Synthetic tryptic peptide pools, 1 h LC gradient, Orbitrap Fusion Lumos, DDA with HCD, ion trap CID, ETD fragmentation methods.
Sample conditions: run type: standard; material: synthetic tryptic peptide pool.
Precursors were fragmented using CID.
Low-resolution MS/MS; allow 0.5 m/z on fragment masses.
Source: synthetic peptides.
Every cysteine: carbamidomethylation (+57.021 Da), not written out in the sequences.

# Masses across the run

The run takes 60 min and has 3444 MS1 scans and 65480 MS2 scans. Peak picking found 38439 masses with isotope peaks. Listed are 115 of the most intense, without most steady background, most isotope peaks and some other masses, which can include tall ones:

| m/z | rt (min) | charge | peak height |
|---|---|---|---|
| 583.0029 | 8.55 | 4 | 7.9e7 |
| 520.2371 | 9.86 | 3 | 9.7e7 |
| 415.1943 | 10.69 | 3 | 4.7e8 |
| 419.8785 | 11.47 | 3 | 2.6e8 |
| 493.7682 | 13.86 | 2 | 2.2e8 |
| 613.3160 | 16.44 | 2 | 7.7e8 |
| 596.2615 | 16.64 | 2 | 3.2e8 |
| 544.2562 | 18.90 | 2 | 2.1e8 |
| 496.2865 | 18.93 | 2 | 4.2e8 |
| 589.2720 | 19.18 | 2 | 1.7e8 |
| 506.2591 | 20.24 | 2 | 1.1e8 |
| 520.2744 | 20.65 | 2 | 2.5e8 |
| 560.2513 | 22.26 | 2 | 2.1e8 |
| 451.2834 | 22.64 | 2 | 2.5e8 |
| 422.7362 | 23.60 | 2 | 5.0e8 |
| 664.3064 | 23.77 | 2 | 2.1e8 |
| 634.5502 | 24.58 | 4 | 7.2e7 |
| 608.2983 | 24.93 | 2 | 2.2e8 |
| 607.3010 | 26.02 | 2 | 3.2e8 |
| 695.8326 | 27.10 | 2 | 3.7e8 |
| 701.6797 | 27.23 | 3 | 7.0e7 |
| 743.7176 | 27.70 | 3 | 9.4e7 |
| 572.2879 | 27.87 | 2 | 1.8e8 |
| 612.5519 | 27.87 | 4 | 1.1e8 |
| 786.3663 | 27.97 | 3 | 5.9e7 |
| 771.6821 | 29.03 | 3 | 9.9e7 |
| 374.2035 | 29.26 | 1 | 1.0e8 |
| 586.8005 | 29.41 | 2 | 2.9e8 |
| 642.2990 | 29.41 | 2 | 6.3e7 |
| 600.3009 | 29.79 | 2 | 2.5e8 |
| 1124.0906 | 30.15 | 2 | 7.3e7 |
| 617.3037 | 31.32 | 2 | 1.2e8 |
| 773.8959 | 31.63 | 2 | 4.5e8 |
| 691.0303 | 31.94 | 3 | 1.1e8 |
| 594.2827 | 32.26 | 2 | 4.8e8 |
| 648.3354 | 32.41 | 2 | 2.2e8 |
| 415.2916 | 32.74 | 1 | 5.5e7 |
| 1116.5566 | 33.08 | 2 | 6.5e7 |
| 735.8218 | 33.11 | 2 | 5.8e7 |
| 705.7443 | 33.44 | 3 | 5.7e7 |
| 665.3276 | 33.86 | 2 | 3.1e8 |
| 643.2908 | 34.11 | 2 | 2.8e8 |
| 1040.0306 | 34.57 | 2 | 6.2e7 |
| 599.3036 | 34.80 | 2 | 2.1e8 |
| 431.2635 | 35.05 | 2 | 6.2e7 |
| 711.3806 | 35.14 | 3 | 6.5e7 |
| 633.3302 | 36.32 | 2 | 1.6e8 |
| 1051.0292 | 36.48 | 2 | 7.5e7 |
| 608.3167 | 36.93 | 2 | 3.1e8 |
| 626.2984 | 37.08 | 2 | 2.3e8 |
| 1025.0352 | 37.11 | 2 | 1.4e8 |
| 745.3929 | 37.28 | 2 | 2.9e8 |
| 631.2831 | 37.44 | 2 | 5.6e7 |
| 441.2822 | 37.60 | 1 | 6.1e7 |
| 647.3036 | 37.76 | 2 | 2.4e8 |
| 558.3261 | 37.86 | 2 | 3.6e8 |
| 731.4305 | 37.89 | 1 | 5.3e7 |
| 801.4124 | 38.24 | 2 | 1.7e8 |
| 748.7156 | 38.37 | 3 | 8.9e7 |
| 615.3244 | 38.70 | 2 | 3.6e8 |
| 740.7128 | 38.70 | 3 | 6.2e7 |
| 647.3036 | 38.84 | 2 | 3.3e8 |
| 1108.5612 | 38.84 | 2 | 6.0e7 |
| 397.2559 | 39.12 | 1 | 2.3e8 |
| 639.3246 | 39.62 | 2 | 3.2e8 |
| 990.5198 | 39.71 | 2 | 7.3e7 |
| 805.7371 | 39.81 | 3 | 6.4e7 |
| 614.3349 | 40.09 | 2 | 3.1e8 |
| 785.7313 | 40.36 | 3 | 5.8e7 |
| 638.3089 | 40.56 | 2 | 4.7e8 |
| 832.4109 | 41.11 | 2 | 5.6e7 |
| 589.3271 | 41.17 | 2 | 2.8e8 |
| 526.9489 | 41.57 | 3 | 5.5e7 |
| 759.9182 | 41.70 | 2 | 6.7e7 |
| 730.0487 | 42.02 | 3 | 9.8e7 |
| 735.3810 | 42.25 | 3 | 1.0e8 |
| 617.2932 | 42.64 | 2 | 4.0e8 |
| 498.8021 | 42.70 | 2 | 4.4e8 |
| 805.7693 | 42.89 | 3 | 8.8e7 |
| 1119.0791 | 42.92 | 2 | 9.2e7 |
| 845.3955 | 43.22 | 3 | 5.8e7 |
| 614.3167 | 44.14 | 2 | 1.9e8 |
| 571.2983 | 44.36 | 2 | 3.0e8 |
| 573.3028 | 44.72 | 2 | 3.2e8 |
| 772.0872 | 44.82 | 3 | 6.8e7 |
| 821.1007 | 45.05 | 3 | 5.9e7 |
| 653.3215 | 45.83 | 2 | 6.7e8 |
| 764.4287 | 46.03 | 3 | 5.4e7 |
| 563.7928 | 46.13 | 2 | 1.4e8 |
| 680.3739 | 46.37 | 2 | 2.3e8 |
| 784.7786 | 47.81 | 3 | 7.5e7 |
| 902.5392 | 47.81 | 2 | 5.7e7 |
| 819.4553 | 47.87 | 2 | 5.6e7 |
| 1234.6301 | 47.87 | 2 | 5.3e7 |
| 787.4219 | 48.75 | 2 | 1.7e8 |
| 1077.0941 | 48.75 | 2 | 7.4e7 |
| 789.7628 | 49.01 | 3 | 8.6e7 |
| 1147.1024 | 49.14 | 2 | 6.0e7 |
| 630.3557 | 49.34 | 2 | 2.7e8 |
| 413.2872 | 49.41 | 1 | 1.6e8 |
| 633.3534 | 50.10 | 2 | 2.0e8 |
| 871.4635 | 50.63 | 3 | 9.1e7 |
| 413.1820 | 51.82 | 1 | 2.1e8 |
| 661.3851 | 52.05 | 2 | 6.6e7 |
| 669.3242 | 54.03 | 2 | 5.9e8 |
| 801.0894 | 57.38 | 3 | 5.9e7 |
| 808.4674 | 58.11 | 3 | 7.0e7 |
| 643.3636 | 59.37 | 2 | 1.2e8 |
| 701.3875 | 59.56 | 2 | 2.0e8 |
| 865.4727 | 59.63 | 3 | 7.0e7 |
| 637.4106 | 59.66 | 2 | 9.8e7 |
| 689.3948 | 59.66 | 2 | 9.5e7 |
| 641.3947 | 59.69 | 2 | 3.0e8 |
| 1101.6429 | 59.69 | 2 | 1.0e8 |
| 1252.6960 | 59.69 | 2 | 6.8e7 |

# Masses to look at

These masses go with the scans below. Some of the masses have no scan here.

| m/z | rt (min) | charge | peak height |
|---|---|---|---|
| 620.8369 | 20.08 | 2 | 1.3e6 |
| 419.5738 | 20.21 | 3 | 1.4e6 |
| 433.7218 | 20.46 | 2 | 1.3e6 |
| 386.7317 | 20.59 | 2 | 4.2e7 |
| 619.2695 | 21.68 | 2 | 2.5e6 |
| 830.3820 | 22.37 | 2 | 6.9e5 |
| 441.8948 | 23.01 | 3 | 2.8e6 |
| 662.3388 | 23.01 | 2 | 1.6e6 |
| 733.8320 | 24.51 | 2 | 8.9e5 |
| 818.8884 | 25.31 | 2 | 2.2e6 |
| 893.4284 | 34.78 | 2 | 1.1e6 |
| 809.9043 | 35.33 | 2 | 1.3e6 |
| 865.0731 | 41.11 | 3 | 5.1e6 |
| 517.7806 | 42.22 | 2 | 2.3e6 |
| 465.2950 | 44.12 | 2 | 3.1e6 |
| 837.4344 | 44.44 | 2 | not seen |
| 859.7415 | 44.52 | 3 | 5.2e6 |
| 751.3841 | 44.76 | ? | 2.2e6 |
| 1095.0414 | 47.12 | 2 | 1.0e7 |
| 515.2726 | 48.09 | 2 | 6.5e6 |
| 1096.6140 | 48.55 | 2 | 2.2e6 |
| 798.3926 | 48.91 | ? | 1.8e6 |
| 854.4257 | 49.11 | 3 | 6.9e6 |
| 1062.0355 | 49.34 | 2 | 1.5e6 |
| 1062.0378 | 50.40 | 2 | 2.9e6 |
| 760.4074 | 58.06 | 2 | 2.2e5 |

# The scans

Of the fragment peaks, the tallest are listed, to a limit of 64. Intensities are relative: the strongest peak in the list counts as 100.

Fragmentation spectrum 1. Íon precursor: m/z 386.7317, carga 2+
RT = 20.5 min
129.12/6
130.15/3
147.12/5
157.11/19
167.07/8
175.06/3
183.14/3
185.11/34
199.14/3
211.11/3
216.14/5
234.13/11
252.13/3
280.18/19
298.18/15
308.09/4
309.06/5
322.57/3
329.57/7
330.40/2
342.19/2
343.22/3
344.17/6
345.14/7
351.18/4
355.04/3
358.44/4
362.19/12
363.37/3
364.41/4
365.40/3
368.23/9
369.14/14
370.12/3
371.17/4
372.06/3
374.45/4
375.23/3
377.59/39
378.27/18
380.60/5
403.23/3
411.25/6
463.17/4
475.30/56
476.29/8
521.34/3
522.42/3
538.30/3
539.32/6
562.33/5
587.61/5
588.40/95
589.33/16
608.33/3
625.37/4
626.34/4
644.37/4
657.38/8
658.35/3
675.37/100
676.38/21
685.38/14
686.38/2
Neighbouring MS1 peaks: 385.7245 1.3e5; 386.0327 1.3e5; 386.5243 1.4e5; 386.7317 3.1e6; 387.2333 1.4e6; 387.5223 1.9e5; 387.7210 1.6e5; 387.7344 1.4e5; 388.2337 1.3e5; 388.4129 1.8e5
Annotation:
129.12  y1-18
147.12  y1
157.11  a2
167.07  b2-18
185.11  b2
216.14  y2-18
234.13  y2
280.18  b3-18
298.18  b3
344.17  y3-18
345.14  y3-17
362.19  y3
363.37  y3 M+1
377.59  precursor-18(2+)
411.25  b4
475.30  y4
476.29  y4 M+1
521.34  b5-18
539.32  b5
588.40  y5
589.33  y5 M+1
608.33  b6-18
626.34  b6
657.38  y6-18
675.37  y6
676.38  y6 M+1
Peptide: PSILQSK [0.99]

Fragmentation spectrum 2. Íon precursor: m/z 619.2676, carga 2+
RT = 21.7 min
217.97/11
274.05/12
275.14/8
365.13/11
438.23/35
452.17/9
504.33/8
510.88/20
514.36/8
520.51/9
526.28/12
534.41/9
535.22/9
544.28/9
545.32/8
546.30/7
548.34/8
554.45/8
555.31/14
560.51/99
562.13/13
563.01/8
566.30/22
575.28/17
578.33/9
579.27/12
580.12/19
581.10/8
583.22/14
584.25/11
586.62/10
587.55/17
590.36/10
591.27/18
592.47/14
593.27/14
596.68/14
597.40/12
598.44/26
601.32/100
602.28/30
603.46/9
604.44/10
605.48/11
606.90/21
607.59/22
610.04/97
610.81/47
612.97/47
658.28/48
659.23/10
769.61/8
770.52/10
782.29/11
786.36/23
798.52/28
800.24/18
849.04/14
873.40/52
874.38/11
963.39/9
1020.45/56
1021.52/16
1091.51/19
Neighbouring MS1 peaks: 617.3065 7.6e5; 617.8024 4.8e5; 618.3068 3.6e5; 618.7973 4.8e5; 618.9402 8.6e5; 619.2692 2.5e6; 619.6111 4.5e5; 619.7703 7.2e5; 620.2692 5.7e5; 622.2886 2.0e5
Annotation:
217.97  b2
275.14  y2
365.13  b3
438.23  y3
452.17  b4
510.88  y8(2+)
562.13  b5-18
580.12  b5
581.10  b5 M+1
583.22  y4-18
601.32  y4
602.28  y4 M+1
610.04  precursor-18(2+)
658.28  y5
659.23  y5 M+1
782.29  b7-18
786.36  y6
800.24  b7
873.40  y7
874.38  y7 M+1
963.39  b8
1020.45  y8
1021.52  y8 M+1
1091.51  b9
Peptide: GCFSQGYYQK [0.99]

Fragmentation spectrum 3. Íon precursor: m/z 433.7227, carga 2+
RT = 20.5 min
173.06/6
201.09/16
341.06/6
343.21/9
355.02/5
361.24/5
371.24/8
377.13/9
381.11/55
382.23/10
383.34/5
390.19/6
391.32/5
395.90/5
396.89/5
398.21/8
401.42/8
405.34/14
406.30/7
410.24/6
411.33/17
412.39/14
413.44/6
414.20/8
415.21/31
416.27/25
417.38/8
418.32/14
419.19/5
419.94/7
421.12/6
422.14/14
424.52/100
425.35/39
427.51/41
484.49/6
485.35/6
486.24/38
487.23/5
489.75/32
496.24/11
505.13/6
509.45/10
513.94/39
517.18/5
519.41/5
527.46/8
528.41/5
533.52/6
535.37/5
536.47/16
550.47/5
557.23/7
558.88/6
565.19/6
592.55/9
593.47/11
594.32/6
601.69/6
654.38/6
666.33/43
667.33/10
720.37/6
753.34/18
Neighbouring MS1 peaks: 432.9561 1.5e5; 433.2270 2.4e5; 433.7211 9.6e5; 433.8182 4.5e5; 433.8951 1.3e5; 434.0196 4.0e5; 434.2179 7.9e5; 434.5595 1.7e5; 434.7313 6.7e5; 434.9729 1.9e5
Annotation:
173.06  a2
201.09  b2
343.21  a4
371.24  b4
377.13  y7(2+)
381.11  y3
382.23  y3 M+1
424.52  precursor-18(2+)
486.24  b5
487.23  b5 M+1
496.24  y4
666.33  y6
667.33  y6 M+1
720.37  b7
753.34  y7
Peptide: ISGLDPHQ [0.99]

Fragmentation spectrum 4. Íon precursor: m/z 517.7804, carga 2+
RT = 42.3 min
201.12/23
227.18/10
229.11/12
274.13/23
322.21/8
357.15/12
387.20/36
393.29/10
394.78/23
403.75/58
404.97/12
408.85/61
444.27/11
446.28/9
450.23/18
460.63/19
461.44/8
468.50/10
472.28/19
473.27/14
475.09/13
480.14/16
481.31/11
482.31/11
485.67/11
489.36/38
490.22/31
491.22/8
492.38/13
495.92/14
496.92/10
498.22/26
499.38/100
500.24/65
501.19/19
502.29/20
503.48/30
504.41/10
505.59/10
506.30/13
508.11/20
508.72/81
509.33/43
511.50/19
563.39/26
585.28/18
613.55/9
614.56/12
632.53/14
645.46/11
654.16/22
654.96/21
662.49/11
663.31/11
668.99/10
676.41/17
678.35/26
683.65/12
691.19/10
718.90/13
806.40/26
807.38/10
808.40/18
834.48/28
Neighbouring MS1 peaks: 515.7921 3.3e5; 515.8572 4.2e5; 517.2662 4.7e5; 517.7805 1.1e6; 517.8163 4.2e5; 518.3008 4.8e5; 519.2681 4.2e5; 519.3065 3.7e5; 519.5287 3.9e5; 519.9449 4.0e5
Annotation:
201.12  a2
229.11  b2
322.21  y3
357.15  b3
403.75  y7(2+)
450.23  y4
472.28  b4
508.72  precursor-18(2+)
563.39  y5
585.28  b5
678.35  y6
806.40  y7
807.38  y7 M+1
Peptide: DIQDLKFGV [0.99]

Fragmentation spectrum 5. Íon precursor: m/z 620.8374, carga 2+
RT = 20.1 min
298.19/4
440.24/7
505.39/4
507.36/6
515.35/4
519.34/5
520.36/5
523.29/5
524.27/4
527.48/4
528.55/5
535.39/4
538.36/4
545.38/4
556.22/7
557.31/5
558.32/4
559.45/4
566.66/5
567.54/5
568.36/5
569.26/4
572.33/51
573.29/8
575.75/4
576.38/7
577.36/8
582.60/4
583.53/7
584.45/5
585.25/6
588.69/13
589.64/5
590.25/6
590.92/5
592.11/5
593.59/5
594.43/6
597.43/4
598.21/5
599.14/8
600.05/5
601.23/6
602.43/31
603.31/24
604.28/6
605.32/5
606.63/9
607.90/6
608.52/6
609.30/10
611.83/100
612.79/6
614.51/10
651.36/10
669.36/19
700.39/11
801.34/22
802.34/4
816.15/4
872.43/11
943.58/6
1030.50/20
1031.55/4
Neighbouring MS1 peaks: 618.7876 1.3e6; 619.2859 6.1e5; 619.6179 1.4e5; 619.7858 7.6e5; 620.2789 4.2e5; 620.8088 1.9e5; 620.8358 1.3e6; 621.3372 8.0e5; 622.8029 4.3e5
Annotation:
298.19  b3
440.24  b5
523.29  b6-18
572.33  y6
573.29  y6 M+1
611.83  precursor-18(2+)
651.36  b7-18
669.36  b7
700.39  y7
801.34  y8
802.34  y8 M+1
872.43  y9
943.58  y10
1030.50  y11
1031.55  y11 M+1
Peptide: PLSAATQPGSVGR [0.99]

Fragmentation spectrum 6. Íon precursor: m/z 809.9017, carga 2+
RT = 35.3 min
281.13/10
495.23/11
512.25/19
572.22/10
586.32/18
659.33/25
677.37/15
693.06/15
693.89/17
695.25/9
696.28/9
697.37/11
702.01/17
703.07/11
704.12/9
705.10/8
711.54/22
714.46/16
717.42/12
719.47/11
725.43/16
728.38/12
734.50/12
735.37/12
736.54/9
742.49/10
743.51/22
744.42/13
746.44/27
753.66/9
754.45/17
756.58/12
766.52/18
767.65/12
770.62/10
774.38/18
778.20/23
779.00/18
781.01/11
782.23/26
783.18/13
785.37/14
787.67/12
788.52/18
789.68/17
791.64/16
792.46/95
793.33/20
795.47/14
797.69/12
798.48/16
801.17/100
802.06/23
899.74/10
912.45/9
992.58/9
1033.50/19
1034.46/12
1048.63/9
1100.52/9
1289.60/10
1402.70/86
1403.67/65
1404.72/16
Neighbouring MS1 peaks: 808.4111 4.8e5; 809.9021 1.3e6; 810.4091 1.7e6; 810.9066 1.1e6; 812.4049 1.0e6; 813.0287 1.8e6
Annotation:
586.32  b5
754.45  b7
801.17  precursor-18(2+)
912.45  b9
1033.50  y10
1034.46  y10 M+1
1289.60  b12
1402.70  b13
1403.67  b13 M+1
1404.72  y13
Peptide: ITKNEPASADDFLPT [0.99]

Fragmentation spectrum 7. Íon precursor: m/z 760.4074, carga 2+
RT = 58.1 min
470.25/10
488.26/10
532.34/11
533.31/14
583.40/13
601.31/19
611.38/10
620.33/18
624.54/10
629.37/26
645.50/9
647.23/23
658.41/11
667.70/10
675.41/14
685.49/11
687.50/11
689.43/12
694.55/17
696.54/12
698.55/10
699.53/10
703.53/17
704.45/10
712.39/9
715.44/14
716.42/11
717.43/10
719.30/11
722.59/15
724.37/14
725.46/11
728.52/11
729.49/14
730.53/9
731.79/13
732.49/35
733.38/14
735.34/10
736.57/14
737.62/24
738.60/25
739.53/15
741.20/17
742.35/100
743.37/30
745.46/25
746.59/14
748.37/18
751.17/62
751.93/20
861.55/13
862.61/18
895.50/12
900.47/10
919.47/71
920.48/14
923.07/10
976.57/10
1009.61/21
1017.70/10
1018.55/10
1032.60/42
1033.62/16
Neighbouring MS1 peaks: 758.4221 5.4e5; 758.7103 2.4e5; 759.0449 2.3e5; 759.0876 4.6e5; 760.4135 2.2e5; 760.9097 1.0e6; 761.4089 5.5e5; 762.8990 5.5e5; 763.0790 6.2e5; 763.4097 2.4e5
Annotation:
470.25  b5-18
488.26  b5
533.31  y4
583.40  b6-18
601.31  b6
620.33  y5
658.41  b7
715.44  y6-18
733.38  y6
751.17  precursor-18(2+)
900.47  b9
919.47  y8
920.48  y8 M+1
1032.60  y9
1033.62  y9 M+1
Peptide: TTGDIIGELSCLLK [0.90]

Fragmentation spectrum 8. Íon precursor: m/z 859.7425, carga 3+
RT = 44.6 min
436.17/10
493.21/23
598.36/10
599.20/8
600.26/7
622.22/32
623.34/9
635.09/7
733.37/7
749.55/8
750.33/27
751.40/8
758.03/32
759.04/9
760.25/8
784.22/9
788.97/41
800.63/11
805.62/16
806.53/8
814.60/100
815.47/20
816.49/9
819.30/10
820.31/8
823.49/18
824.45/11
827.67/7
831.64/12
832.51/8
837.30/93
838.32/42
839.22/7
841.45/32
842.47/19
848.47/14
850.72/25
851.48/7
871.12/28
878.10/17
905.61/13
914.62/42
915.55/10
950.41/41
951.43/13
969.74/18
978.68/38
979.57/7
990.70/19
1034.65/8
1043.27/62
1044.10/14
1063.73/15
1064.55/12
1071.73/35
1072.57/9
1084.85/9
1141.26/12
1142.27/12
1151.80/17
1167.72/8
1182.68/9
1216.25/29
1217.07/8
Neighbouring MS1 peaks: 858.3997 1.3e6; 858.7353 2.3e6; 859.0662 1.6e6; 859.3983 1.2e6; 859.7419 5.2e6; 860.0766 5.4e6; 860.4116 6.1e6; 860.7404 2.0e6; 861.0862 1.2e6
Annotation:
436.17  y3
493.21  y4
598.36  b5
622.22  y5
623.34  y5 M+1
635.09  b11(2+)
733.37  y6-17
750.33  y6
751.40  y6 M+1
758.03  b13(2+)
814.60  b14(2+)
819.30  y7-18
823.49  b7
824.45  b7 M+1
837.30  y7
838.32  y7 M+1
871.12  b15(2+)
878.10  y15(2+)
905.61  b16-18(2+)
914.62  b16(2+)
950.41  y8
951.43  y8 M+1
978.68  b17(2+)
990.70  y17(2+)
1043.27  b18(2+)
1071.73  b19(2+)
1151.80  b20(2+)
1216.25  b21(2+)
Peptide: SHLIFPQPNYADMLISQEGCEK [0.99]

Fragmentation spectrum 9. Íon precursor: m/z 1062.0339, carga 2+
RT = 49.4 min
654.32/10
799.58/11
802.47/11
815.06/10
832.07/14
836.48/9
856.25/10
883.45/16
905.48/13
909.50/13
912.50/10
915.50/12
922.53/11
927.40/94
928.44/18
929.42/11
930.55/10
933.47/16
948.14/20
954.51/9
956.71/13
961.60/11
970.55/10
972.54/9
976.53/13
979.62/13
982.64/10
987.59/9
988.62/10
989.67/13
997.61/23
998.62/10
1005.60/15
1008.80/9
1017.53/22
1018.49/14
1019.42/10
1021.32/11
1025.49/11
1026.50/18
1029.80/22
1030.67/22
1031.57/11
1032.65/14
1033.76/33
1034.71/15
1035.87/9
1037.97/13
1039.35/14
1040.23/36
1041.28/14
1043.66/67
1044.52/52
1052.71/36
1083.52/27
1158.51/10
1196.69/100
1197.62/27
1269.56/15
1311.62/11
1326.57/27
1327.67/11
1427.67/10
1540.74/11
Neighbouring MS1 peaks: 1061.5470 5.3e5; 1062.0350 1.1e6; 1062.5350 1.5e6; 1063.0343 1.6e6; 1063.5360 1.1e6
Annotation:
836.48  b9-18
927.40  y9
928.44  y9 M+1
1033.76  y19(2+)
1052.71  precursor-18(2+)
1083.52  y10
1196.69  b11
1197.62  b11 M+1
1269.56  y11
1326.57  y12
1327.67  y12 M+1
1427.67  y13
1540.74  y14
Peptide: GDVVIVLTGWRPGSGFTNTM(ox) [0.85]

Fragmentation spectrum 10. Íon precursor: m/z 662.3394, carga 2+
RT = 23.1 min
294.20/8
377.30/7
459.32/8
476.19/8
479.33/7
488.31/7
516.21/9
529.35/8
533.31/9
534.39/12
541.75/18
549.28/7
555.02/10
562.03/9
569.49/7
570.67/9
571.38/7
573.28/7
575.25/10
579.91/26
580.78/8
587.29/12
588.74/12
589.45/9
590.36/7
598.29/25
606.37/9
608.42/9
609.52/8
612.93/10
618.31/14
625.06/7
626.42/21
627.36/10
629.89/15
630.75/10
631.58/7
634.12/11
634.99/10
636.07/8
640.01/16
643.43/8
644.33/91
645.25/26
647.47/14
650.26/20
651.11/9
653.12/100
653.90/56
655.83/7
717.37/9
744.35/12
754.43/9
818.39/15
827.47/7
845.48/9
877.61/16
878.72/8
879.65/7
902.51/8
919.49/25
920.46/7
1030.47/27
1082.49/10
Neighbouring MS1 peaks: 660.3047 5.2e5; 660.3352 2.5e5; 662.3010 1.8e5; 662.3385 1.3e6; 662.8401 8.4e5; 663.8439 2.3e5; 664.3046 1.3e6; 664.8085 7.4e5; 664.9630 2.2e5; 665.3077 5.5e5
Annotation:
294.20  y2
377.30  a4
479.33  y4
488.31  b5-18
541.75  y9(2+)
598.29  y10(2+)
653.12  precursor-18(2+)
717.37  y6
744.35  b7
818.39  y7
827.47  b8-18
845.48  b8
902.51  b9
919.49  y8
920.46  y8 M+1
1030.47  b10
1082.49  y9
Peptide: AGLYTTHTGQKF [0.99]

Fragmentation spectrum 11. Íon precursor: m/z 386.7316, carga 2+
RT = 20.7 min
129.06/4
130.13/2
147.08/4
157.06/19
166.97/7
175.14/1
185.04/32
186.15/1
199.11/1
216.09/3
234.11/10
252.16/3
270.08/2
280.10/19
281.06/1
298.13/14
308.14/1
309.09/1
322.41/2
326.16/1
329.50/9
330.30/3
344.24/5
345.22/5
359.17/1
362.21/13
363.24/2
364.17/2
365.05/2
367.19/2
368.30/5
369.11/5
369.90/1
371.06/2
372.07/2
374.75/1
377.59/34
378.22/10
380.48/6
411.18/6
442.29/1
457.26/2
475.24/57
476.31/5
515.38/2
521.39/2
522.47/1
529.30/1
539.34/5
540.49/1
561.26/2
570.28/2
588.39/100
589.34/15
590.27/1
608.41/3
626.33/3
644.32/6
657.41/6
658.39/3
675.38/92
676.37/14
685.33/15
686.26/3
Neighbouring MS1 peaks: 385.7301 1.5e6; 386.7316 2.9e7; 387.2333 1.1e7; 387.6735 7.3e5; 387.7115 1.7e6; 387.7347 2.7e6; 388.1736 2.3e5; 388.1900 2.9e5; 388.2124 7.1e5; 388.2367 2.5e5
The same precursor as scan 1 and at about the same time. Shared peaks include scan 1's b5, b6, y1, y2, y3, y4, y5 and y6.
Annotation:
129.06  y1-18
147.08  y1
157.06  a2
166.97  b2-18
185.04  b2
216.09  y2-18
234.11  y2
280.10  b3-18
298.13  b3
344.24  y3-18
345.22  y3-17
362.21  y3
363.24  y3 M+1
377.59  precursor-18(2+)
411.18  b4
475.24  y4
476.31  y4 M+1
539.34  b5
540.49  b5 M+1
588.39  y5
589.34  y5 M+1
608.41  b6-18
626.33  b6
657.41  y6-18
675.38  y6
676.37  y6 M+1
Peptide: PSILQSK [0.99]

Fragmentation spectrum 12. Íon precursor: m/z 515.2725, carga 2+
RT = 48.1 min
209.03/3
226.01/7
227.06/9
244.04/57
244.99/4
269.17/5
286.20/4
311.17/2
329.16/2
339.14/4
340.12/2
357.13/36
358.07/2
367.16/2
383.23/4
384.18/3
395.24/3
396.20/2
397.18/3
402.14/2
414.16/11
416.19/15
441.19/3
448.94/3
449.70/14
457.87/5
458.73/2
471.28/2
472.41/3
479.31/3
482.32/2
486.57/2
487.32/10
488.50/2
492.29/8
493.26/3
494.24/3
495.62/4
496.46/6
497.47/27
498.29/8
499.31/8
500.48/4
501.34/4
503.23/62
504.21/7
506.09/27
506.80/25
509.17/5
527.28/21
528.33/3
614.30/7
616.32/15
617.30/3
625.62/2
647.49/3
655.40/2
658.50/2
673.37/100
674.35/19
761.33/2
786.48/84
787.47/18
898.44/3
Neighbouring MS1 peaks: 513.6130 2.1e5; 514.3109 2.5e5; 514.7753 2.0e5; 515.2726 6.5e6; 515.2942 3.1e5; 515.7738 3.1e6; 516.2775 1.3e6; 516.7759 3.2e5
Annotation:
226.01  b2-18
227.06  b2-17
244.04  b2
269.17  y2
329.16  a3
339.14  b3-18
357.13  b3
358.07  b3 M+1
397.18  b4-17
414.16  b4
416.19  y3
449.70  b8(2+)
499.31  a5
503.23  y4
504.21  y4 M+1
506.09  precursor-18(2+)
509.17  b5-18
527.28  b5
528.33  b5 M+1
614.30  b6
616.32  y5
617.30  y5 M+1
655.40  y6-18
673.37  y6
674.35  y6 M+1
761.33  b7
786.48  y7
787.47  y7 M+1
898.44  b8
Peptide: DQLGLSFHL [0.99]

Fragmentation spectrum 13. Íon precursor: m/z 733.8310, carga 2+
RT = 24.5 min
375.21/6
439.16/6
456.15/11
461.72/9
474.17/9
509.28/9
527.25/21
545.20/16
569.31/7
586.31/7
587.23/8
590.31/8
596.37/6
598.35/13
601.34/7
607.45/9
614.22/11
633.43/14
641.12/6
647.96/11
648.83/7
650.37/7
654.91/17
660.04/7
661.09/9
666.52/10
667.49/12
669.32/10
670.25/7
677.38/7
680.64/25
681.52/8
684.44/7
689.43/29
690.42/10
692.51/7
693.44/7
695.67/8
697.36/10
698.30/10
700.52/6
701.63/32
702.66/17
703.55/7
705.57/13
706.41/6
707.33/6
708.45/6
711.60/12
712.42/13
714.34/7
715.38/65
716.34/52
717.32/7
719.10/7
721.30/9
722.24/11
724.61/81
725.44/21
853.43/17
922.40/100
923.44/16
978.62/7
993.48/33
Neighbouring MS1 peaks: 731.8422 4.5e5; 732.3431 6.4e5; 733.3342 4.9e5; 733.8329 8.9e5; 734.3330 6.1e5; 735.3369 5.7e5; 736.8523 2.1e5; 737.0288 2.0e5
Annotation:
456.15  b5-18
461.72  y7(2+)
474.17  b5
527.25  b6-18
545.20  b6
590.31  y10(2+)
598.35  y4
654.91  y11(2+)
724.61  precursor-18(2+)
922.40  y7
923.44  y7 M+1
993.48  y8
Peptide: ASEGEAPVQM(ox)EFR [0.99]

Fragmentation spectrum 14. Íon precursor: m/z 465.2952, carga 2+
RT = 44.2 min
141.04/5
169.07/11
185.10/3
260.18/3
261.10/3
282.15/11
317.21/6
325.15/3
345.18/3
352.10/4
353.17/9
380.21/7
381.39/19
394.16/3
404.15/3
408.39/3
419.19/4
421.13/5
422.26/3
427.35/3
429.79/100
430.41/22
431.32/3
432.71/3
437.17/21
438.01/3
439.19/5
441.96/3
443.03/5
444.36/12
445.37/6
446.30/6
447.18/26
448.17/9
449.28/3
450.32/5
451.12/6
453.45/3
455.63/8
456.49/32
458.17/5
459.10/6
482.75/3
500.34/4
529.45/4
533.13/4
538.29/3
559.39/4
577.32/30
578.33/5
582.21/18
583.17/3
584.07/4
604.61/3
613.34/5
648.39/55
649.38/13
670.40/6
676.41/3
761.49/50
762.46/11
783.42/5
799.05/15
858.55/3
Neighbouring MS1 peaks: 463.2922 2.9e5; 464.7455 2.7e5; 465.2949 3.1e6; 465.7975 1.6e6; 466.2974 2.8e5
Annotation:
141.04  a2
169.07  b2
260.18  y2
282.15  b3
317.21  y3
353.17  b4
381.39  y7(2+)
429.79  y8(2+)
430.41  y4
431.32  y4 M+1
456.49  precursor-18(2+)
500.34  b5
559.39  y5-18
577.32  y5
578.33  y5 M+1
613.34  b6
648.39  y6
649.38  y6 M+1
670.40  b7
761.49  y7
762.46  y7 M+1
783.42  b8
858.55  y8
Peptide: APIAFLGLK [0.99]

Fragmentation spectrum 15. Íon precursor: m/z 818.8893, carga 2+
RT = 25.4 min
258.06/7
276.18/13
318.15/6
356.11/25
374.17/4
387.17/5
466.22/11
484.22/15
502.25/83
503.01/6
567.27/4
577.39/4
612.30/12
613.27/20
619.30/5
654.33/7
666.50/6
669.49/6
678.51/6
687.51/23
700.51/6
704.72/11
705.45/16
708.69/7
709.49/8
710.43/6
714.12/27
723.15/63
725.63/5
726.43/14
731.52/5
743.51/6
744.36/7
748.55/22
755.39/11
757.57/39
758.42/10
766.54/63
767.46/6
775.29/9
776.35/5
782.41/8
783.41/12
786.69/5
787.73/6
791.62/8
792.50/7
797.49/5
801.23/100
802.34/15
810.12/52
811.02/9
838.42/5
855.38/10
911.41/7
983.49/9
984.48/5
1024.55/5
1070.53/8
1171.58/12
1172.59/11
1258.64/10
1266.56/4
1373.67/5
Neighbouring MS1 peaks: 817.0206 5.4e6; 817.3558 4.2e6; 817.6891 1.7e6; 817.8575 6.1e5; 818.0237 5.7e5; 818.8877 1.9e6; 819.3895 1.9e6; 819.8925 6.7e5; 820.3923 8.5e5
Annotation:
466.22  y5
567.27  y6
613.27  b6
654.33  y7
669.49  y13(2+)
687.51  b13(2+)
723.15  b14(2+)
726.43  b7
757.57  b15-18(2+)
766.54  b15(2+)
782.41  y8
810.12  precursor-18(2+)
838.42  b8-17
855.38  b8
911.41  y9
983.49  b9
984.48  b9 M+1
1024.55  y10
1070.53  b10
1171.58  b11
1172.59  b11 M+1
1258.64  b12
1266.56  y12
1373.67  b13
Peptide: GEIANQLEKSTSDASS [0.99]

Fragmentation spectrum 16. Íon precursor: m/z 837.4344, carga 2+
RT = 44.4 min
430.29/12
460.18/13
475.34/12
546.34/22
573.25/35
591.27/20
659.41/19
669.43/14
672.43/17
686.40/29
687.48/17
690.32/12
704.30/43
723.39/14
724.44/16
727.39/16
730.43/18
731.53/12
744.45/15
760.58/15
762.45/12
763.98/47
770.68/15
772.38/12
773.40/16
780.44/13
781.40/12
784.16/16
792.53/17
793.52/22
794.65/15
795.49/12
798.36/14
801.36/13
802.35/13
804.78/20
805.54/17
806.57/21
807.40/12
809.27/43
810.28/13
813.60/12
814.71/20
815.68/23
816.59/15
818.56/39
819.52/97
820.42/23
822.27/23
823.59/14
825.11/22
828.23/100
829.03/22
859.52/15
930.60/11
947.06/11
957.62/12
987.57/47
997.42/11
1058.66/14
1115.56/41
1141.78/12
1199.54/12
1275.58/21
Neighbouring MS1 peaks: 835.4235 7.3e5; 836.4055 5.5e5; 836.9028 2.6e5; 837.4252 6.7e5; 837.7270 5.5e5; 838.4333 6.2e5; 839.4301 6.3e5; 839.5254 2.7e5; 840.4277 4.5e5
Annotation: no assignments
Peptide: unidentified

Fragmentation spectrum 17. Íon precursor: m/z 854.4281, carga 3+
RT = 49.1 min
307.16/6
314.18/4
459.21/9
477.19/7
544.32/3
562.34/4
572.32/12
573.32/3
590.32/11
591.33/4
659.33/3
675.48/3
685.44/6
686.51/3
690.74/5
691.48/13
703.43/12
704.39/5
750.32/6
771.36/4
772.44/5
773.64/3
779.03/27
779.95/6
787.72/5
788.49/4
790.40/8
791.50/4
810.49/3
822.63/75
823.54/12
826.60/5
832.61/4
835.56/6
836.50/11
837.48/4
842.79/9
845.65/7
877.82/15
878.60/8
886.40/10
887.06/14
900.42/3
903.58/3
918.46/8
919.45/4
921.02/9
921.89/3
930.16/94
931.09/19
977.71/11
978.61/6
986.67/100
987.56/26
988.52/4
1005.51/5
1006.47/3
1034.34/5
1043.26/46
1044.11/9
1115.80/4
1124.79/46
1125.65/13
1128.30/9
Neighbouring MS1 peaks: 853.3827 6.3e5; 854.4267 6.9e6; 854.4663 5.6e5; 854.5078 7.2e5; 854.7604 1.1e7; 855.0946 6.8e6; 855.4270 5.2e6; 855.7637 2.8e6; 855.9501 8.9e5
Annotation:
307.16  y2
314.18  b3
459.21  b4-18
477.19  b4
572.32  b5-18
573.32  b5-18 M+1
590.32  b5
591.33  b5 M+1
685.44  b6-18
686.51  b6-18 M+1
703.43  b6
704.39  b6 M+1
771.36  y6
772.44  b7-18
779.03  y13(2+)
790.40  b7
791.50  b7 M+1
822.63  y14(2+)
886.40  y15(2+)
918.46  b8
919.45  b8 M+1
921.02  y16-18(2+)
930.16  y16(2+)
986.67  y17(2+)
1005.51  b9
1006.47  b9 M+1
1043.26  y18(2+)
1124.79  y19(2+)
1128.30  b20(2+)
Peptide: EAIYILSQSPDEMLTVHVLDCK [0.90]

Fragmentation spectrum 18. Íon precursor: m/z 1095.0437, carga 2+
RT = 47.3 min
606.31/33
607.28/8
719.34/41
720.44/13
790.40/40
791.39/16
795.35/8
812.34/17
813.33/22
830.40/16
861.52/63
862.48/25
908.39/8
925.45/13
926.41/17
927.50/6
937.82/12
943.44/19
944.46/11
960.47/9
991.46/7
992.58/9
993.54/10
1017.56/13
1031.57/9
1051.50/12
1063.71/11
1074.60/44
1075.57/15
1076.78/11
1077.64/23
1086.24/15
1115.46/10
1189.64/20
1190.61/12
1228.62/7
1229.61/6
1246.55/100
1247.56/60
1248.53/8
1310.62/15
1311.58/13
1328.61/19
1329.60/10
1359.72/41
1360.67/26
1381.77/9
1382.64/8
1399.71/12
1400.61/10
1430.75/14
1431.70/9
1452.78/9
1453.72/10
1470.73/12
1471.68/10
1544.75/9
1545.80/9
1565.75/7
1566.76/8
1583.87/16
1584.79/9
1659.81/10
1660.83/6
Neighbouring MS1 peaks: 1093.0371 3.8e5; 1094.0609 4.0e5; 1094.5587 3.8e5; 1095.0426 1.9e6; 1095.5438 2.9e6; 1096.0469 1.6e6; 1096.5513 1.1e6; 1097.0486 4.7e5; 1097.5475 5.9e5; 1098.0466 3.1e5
Annotation:
606.31  y5
607.28  y5 M+1
719.34  y6
720.44  y6 M+1
790.40  y7
791.39  y7 M+1
812.34  b8-18
813.33  b8-17
830.40  b8
861.52  y8
862.48  y8 M+1
925.45  b9-18
926.41  b9-17
927.50  b9-17 M+1
943.44  b9
944.46  b9 M+1
960.47  y9
1017.56  y10
1051.50  y21(2+)
1074.60  y11
1075.57  y11 M+1
1086.24  precursor-18(2+)
1115.46  b11
1189.64  y12
1190.61  y12 M+1
1228.62  y13-18
1246.55  y13
1247.56  y13 M+1
1310.62  b14-18
1328.61  b14
1329.60  b14 M+1
1359.72  y14
1360.67  y14 M+1
1381.77  b15-18
1399.71  b15
1400.61  b15 M+1
1430.75  y15
1431.70  y15 M+1
1452.78  b16-18
1453.72  b16-17
1470.73  b16
1471.68  b16 M+1
1544.75  y16
1545.80  y16 M+1
1565.75  b17-18
1566.76  b17-17
1583.87  b17
1584.79  b17 M+1
1659.81  y17
1660.83  y17 M+1
Peptide: SLDLTDNALGDGGVAALCEGLK [0.99]

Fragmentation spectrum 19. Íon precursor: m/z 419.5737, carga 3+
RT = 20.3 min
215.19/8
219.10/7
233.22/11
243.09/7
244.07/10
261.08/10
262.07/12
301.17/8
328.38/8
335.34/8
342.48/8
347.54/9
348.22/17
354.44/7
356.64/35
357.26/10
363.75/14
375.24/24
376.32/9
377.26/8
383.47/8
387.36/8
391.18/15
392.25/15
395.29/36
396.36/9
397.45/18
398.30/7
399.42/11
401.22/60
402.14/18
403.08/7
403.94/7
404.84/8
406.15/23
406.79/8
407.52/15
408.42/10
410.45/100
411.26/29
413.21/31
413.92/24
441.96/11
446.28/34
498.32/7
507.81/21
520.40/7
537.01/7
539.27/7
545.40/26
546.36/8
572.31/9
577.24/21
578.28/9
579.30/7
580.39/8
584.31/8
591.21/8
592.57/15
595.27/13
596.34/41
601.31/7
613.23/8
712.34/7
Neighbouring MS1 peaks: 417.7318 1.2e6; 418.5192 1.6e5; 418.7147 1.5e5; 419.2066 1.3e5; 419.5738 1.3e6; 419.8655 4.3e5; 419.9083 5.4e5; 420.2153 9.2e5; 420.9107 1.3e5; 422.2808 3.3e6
Annotation:
243.09  b5(2+)
262.07  y2
356.64  b7(2+)
375.24  y3
406.15  b8(2+)
413.92  precursor-18(3+)
441.96  b9(2+)
446.28  y4
498.32  b10(2+)
537.01  y10(2+)
545.40  y5
546.36  y5 M+1
580.39  y11(2+)
584.31  b6
712.34  b7
Peptide: PSRGSVQVALSR [0.99]

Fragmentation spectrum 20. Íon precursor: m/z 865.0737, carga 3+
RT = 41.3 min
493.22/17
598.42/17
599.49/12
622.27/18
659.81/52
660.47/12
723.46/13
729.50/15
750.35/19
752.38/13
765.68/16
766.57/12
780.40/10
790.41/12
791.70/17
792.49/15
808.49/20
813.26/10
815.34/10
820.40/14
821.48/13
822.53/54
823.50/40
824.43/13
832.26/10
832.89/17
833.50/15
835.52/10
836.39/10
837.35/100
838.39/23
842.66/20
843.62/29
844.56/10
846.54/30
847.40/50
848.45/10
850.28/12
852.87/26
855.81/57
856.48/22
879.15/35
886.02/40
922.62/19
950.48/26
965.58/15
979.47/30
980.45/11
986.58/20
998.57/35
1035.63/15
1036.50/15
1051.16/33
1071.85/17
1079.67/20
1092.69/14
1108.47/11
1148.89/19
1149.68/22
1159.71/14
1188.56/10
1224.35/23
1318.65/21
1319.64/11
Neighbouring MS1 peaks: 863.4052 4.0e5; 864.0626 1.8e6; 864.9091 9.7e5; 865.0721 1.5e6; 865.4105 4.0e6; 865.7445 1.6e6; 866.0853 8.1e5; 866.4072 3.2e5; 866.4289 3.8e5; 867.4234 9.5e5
Compared with scan 8, the neutral mass is about 15.99 Da heavier. The peaks in common include that scan's b5, y4, y5, y6, y7 and y8. Moved by the same mass, divided by the ion's charge: scan 8's b14(2+) to 822.53, b15(2+) to 879.15, b16(2+) to 922.62, b17(2+) to 986.58, b18(2+) to 1051.16.
Annotation:
493.22  y4
598.42  b5
622.27  y5
750.35  y6
780.40  y13(2+)
820.40  y7-17
822.53  b14(2+)
837.35  y7
838.39  y7 M+1
879.15  b15(2+)
886.02  y15(2+)
922.62  b16(2+)
950.48  y8
986.58  b17(2+)
998.57  y17(2+)
1051.16  b18(2+)
1079.67  b19(2+)
1159.71  b20(2+)
1224.35  b21(2+)
Peptide: SHLIFPQPNYADM(ox)LISQEGCEK [0.99]

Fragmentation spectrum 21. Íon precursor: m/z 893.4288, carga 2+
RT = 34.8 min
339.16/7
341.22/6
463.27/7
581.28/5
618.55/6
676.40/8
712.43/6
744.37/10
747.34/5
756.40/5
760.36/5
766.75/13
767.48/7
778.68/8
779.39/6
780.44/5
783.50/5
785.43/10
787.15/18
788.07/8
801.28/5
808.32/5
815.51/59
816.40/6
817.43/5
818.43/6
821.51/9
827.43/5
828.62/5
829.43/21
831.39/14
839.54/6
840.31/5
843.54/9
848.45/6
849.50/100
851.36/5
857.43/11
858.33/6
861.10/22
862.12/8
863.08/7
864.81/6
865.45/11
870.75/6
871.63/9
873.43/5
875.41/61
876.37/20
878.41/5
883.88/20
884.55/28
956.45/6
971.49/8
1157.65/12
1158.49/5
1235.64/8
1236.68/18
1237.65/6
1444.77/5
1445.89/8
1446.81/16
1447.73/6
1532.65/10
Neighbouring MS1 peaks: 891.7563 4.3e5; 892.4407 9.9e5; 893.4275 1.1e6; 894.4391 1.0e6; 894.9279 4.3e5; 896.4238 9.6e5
Annotation:
581.28  y5
744.37  y6
815.51  b8
816.40  b8 M+1
843.54  y7
884.55  precursor-18(2+)
971.49  y8
1157.65  y10
1158.49  y10 M+1
1532.65  y13
Peptide: GVPPYDSVQVYGYEGR [0.80]

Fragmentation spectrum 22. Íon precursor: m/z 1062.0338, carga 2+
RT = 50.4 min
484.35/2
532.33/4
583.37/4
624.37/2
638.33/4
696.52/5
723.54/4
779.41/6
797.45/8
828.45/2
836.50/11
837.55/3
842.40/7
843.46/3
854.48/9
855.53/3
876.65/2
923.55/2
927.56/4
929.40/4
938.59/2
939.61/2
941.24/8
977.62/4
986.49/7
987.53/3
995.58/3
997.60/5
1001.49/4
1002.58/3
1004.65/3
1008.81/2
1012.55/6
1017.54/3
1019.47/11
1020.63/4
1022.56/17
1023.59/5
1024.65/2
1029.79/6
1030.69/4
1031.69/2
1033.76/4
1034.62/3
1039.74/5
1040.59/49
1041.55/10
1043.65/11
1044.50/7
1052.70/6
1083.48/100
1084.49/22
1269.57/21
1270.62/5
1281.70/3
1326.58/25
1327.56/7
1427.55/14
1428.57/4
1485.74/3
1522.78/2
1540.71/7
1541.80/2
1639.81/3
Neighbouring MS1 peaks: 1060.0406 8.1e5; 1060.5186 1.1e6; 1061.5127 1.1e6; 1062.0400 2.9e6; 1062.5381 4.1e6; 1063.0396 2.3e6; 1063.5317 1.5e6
Annotation:
484.35  b5
583.37  b6
696.52  b7
779.41  b8-18
797.45  b8
836.50  b9-18
837.55  b9-18 M+1
854.48  b9
855.53  b9 M+1
986.49  y9
987.53  y9 M+1
1012.55  a10
1022.56  b10-18
1023.59  b10-18 M+1
1040.59  b10
1041.55  b10 M+1
1083.48  y10
1084.49  y10 M+1
1269.57  y11
1270.62  y11 M+1
1326.58  y12
1327.56  y12 M+1
1427.55  y13
1428.57  y13 M+1
1522.78  y14-18
1540.71  y14
1541.80  y14 M+1
1639.81  y15
Peptide: GDVVIVLTGWPRGSGFTNTM(ox) [0.70]

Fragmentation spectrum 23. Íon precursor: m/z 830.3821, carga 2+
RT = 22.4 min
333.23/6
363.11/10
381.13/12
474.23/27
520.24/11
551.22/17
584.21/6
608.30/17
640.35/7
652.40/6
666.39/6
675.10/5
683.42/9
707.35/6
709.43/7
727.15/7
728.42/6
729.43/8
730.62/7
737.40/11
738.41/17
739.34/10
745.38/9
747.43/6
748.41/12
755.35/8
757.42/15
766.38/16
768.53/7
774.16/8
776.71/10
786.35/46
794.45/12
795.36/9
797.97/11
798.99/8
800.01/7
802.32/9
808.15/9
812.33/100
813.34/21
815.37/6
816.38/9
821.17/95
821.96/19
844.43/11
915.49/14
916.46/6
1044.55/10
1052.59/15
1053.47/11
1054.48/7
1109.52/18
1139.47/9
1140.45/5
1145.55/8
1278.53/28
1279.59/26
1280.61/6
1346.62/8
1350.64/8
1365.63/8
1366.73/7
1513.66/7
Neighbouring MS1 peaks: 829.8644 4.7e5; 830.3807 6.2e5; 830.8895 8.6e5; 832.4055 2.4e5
Annotation:
551.22  y5
608.30  y6
707.35  y7
729.43  y15-18(2+)
738.41  y15(2+)
745.38  b8
757.42  b16(2+)
774.16  y16(2+)
816.38  b9
821.17  precursor-18(2+)
844.43  y8
915.49  y9
916.46  y9 M+1
1044.55  y10
1052.59  b11
1053.47  b11 M+1
1109.52  b12
1145.55  y11
1346.62  y14
1350.64  b15
1513.66  b16
Peptide: LAEGGSTEAHVGPGSYQ [0.99]

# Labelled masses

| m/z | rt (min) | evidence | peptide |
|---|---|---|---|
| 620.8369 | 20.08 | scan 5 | PLSAATQPGSVGR |
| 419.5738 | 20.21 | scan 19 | PSRGSVQVALSR |
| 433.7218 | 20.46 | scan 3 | ISGLDPHQ |
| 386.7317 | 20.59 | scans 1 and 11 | PSILQSK |
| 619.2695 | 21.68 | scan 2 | GCFSQGYYQK |
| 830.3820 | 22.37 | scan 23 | LAEGGSTEAHVGPGSYQ |
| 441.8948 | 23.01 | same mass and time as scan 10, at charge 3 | AGLYTTHTGQKF |
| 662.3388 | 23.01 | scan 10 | AGLYTTHTGQKF |
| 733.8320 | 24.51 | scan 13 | ASEGEAPVQM(ox)EFR |
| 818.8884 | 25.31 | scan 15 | GEIANQLEKSTSDASS |
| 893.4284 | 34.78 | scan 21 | GVPPYDSVQVYGYEGR (uncertain) |
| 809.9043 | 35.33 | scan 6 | ITKNEPASADDFLPT |
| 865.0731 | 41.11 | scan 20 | SHLIFPQPNYADM(ox)LISQEGCEK |
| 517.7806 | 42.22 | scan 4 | DIQDLKFGV |
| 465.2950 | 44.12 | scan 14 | APIAFLGLK |
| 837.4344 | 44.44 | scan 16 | unlabelled |
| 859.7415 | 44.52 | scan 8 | SHLIFPQPNYADMLISQEGCEK |
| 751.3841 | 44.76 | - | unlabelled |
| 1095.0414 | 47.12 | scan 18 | SLDLTDNALGDGGVAALCEGLK |
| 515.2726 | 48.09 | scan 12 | DQLGLSFHL |
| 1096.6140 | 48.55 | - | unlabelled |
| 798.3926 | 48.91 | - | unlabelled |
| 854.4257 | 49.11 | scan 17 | EAIYILSQSPDEMLTVHVLDCK |
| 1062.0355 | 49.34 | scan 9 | GDVVIVLTGWRPGSGFTNTM(ox) |
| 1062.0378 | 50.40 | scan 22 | GDVVIVLTGWPRGSGFTNTM(ox) (uncertain) |
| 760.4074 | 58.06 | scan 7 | TTGDIIGELSCLLK |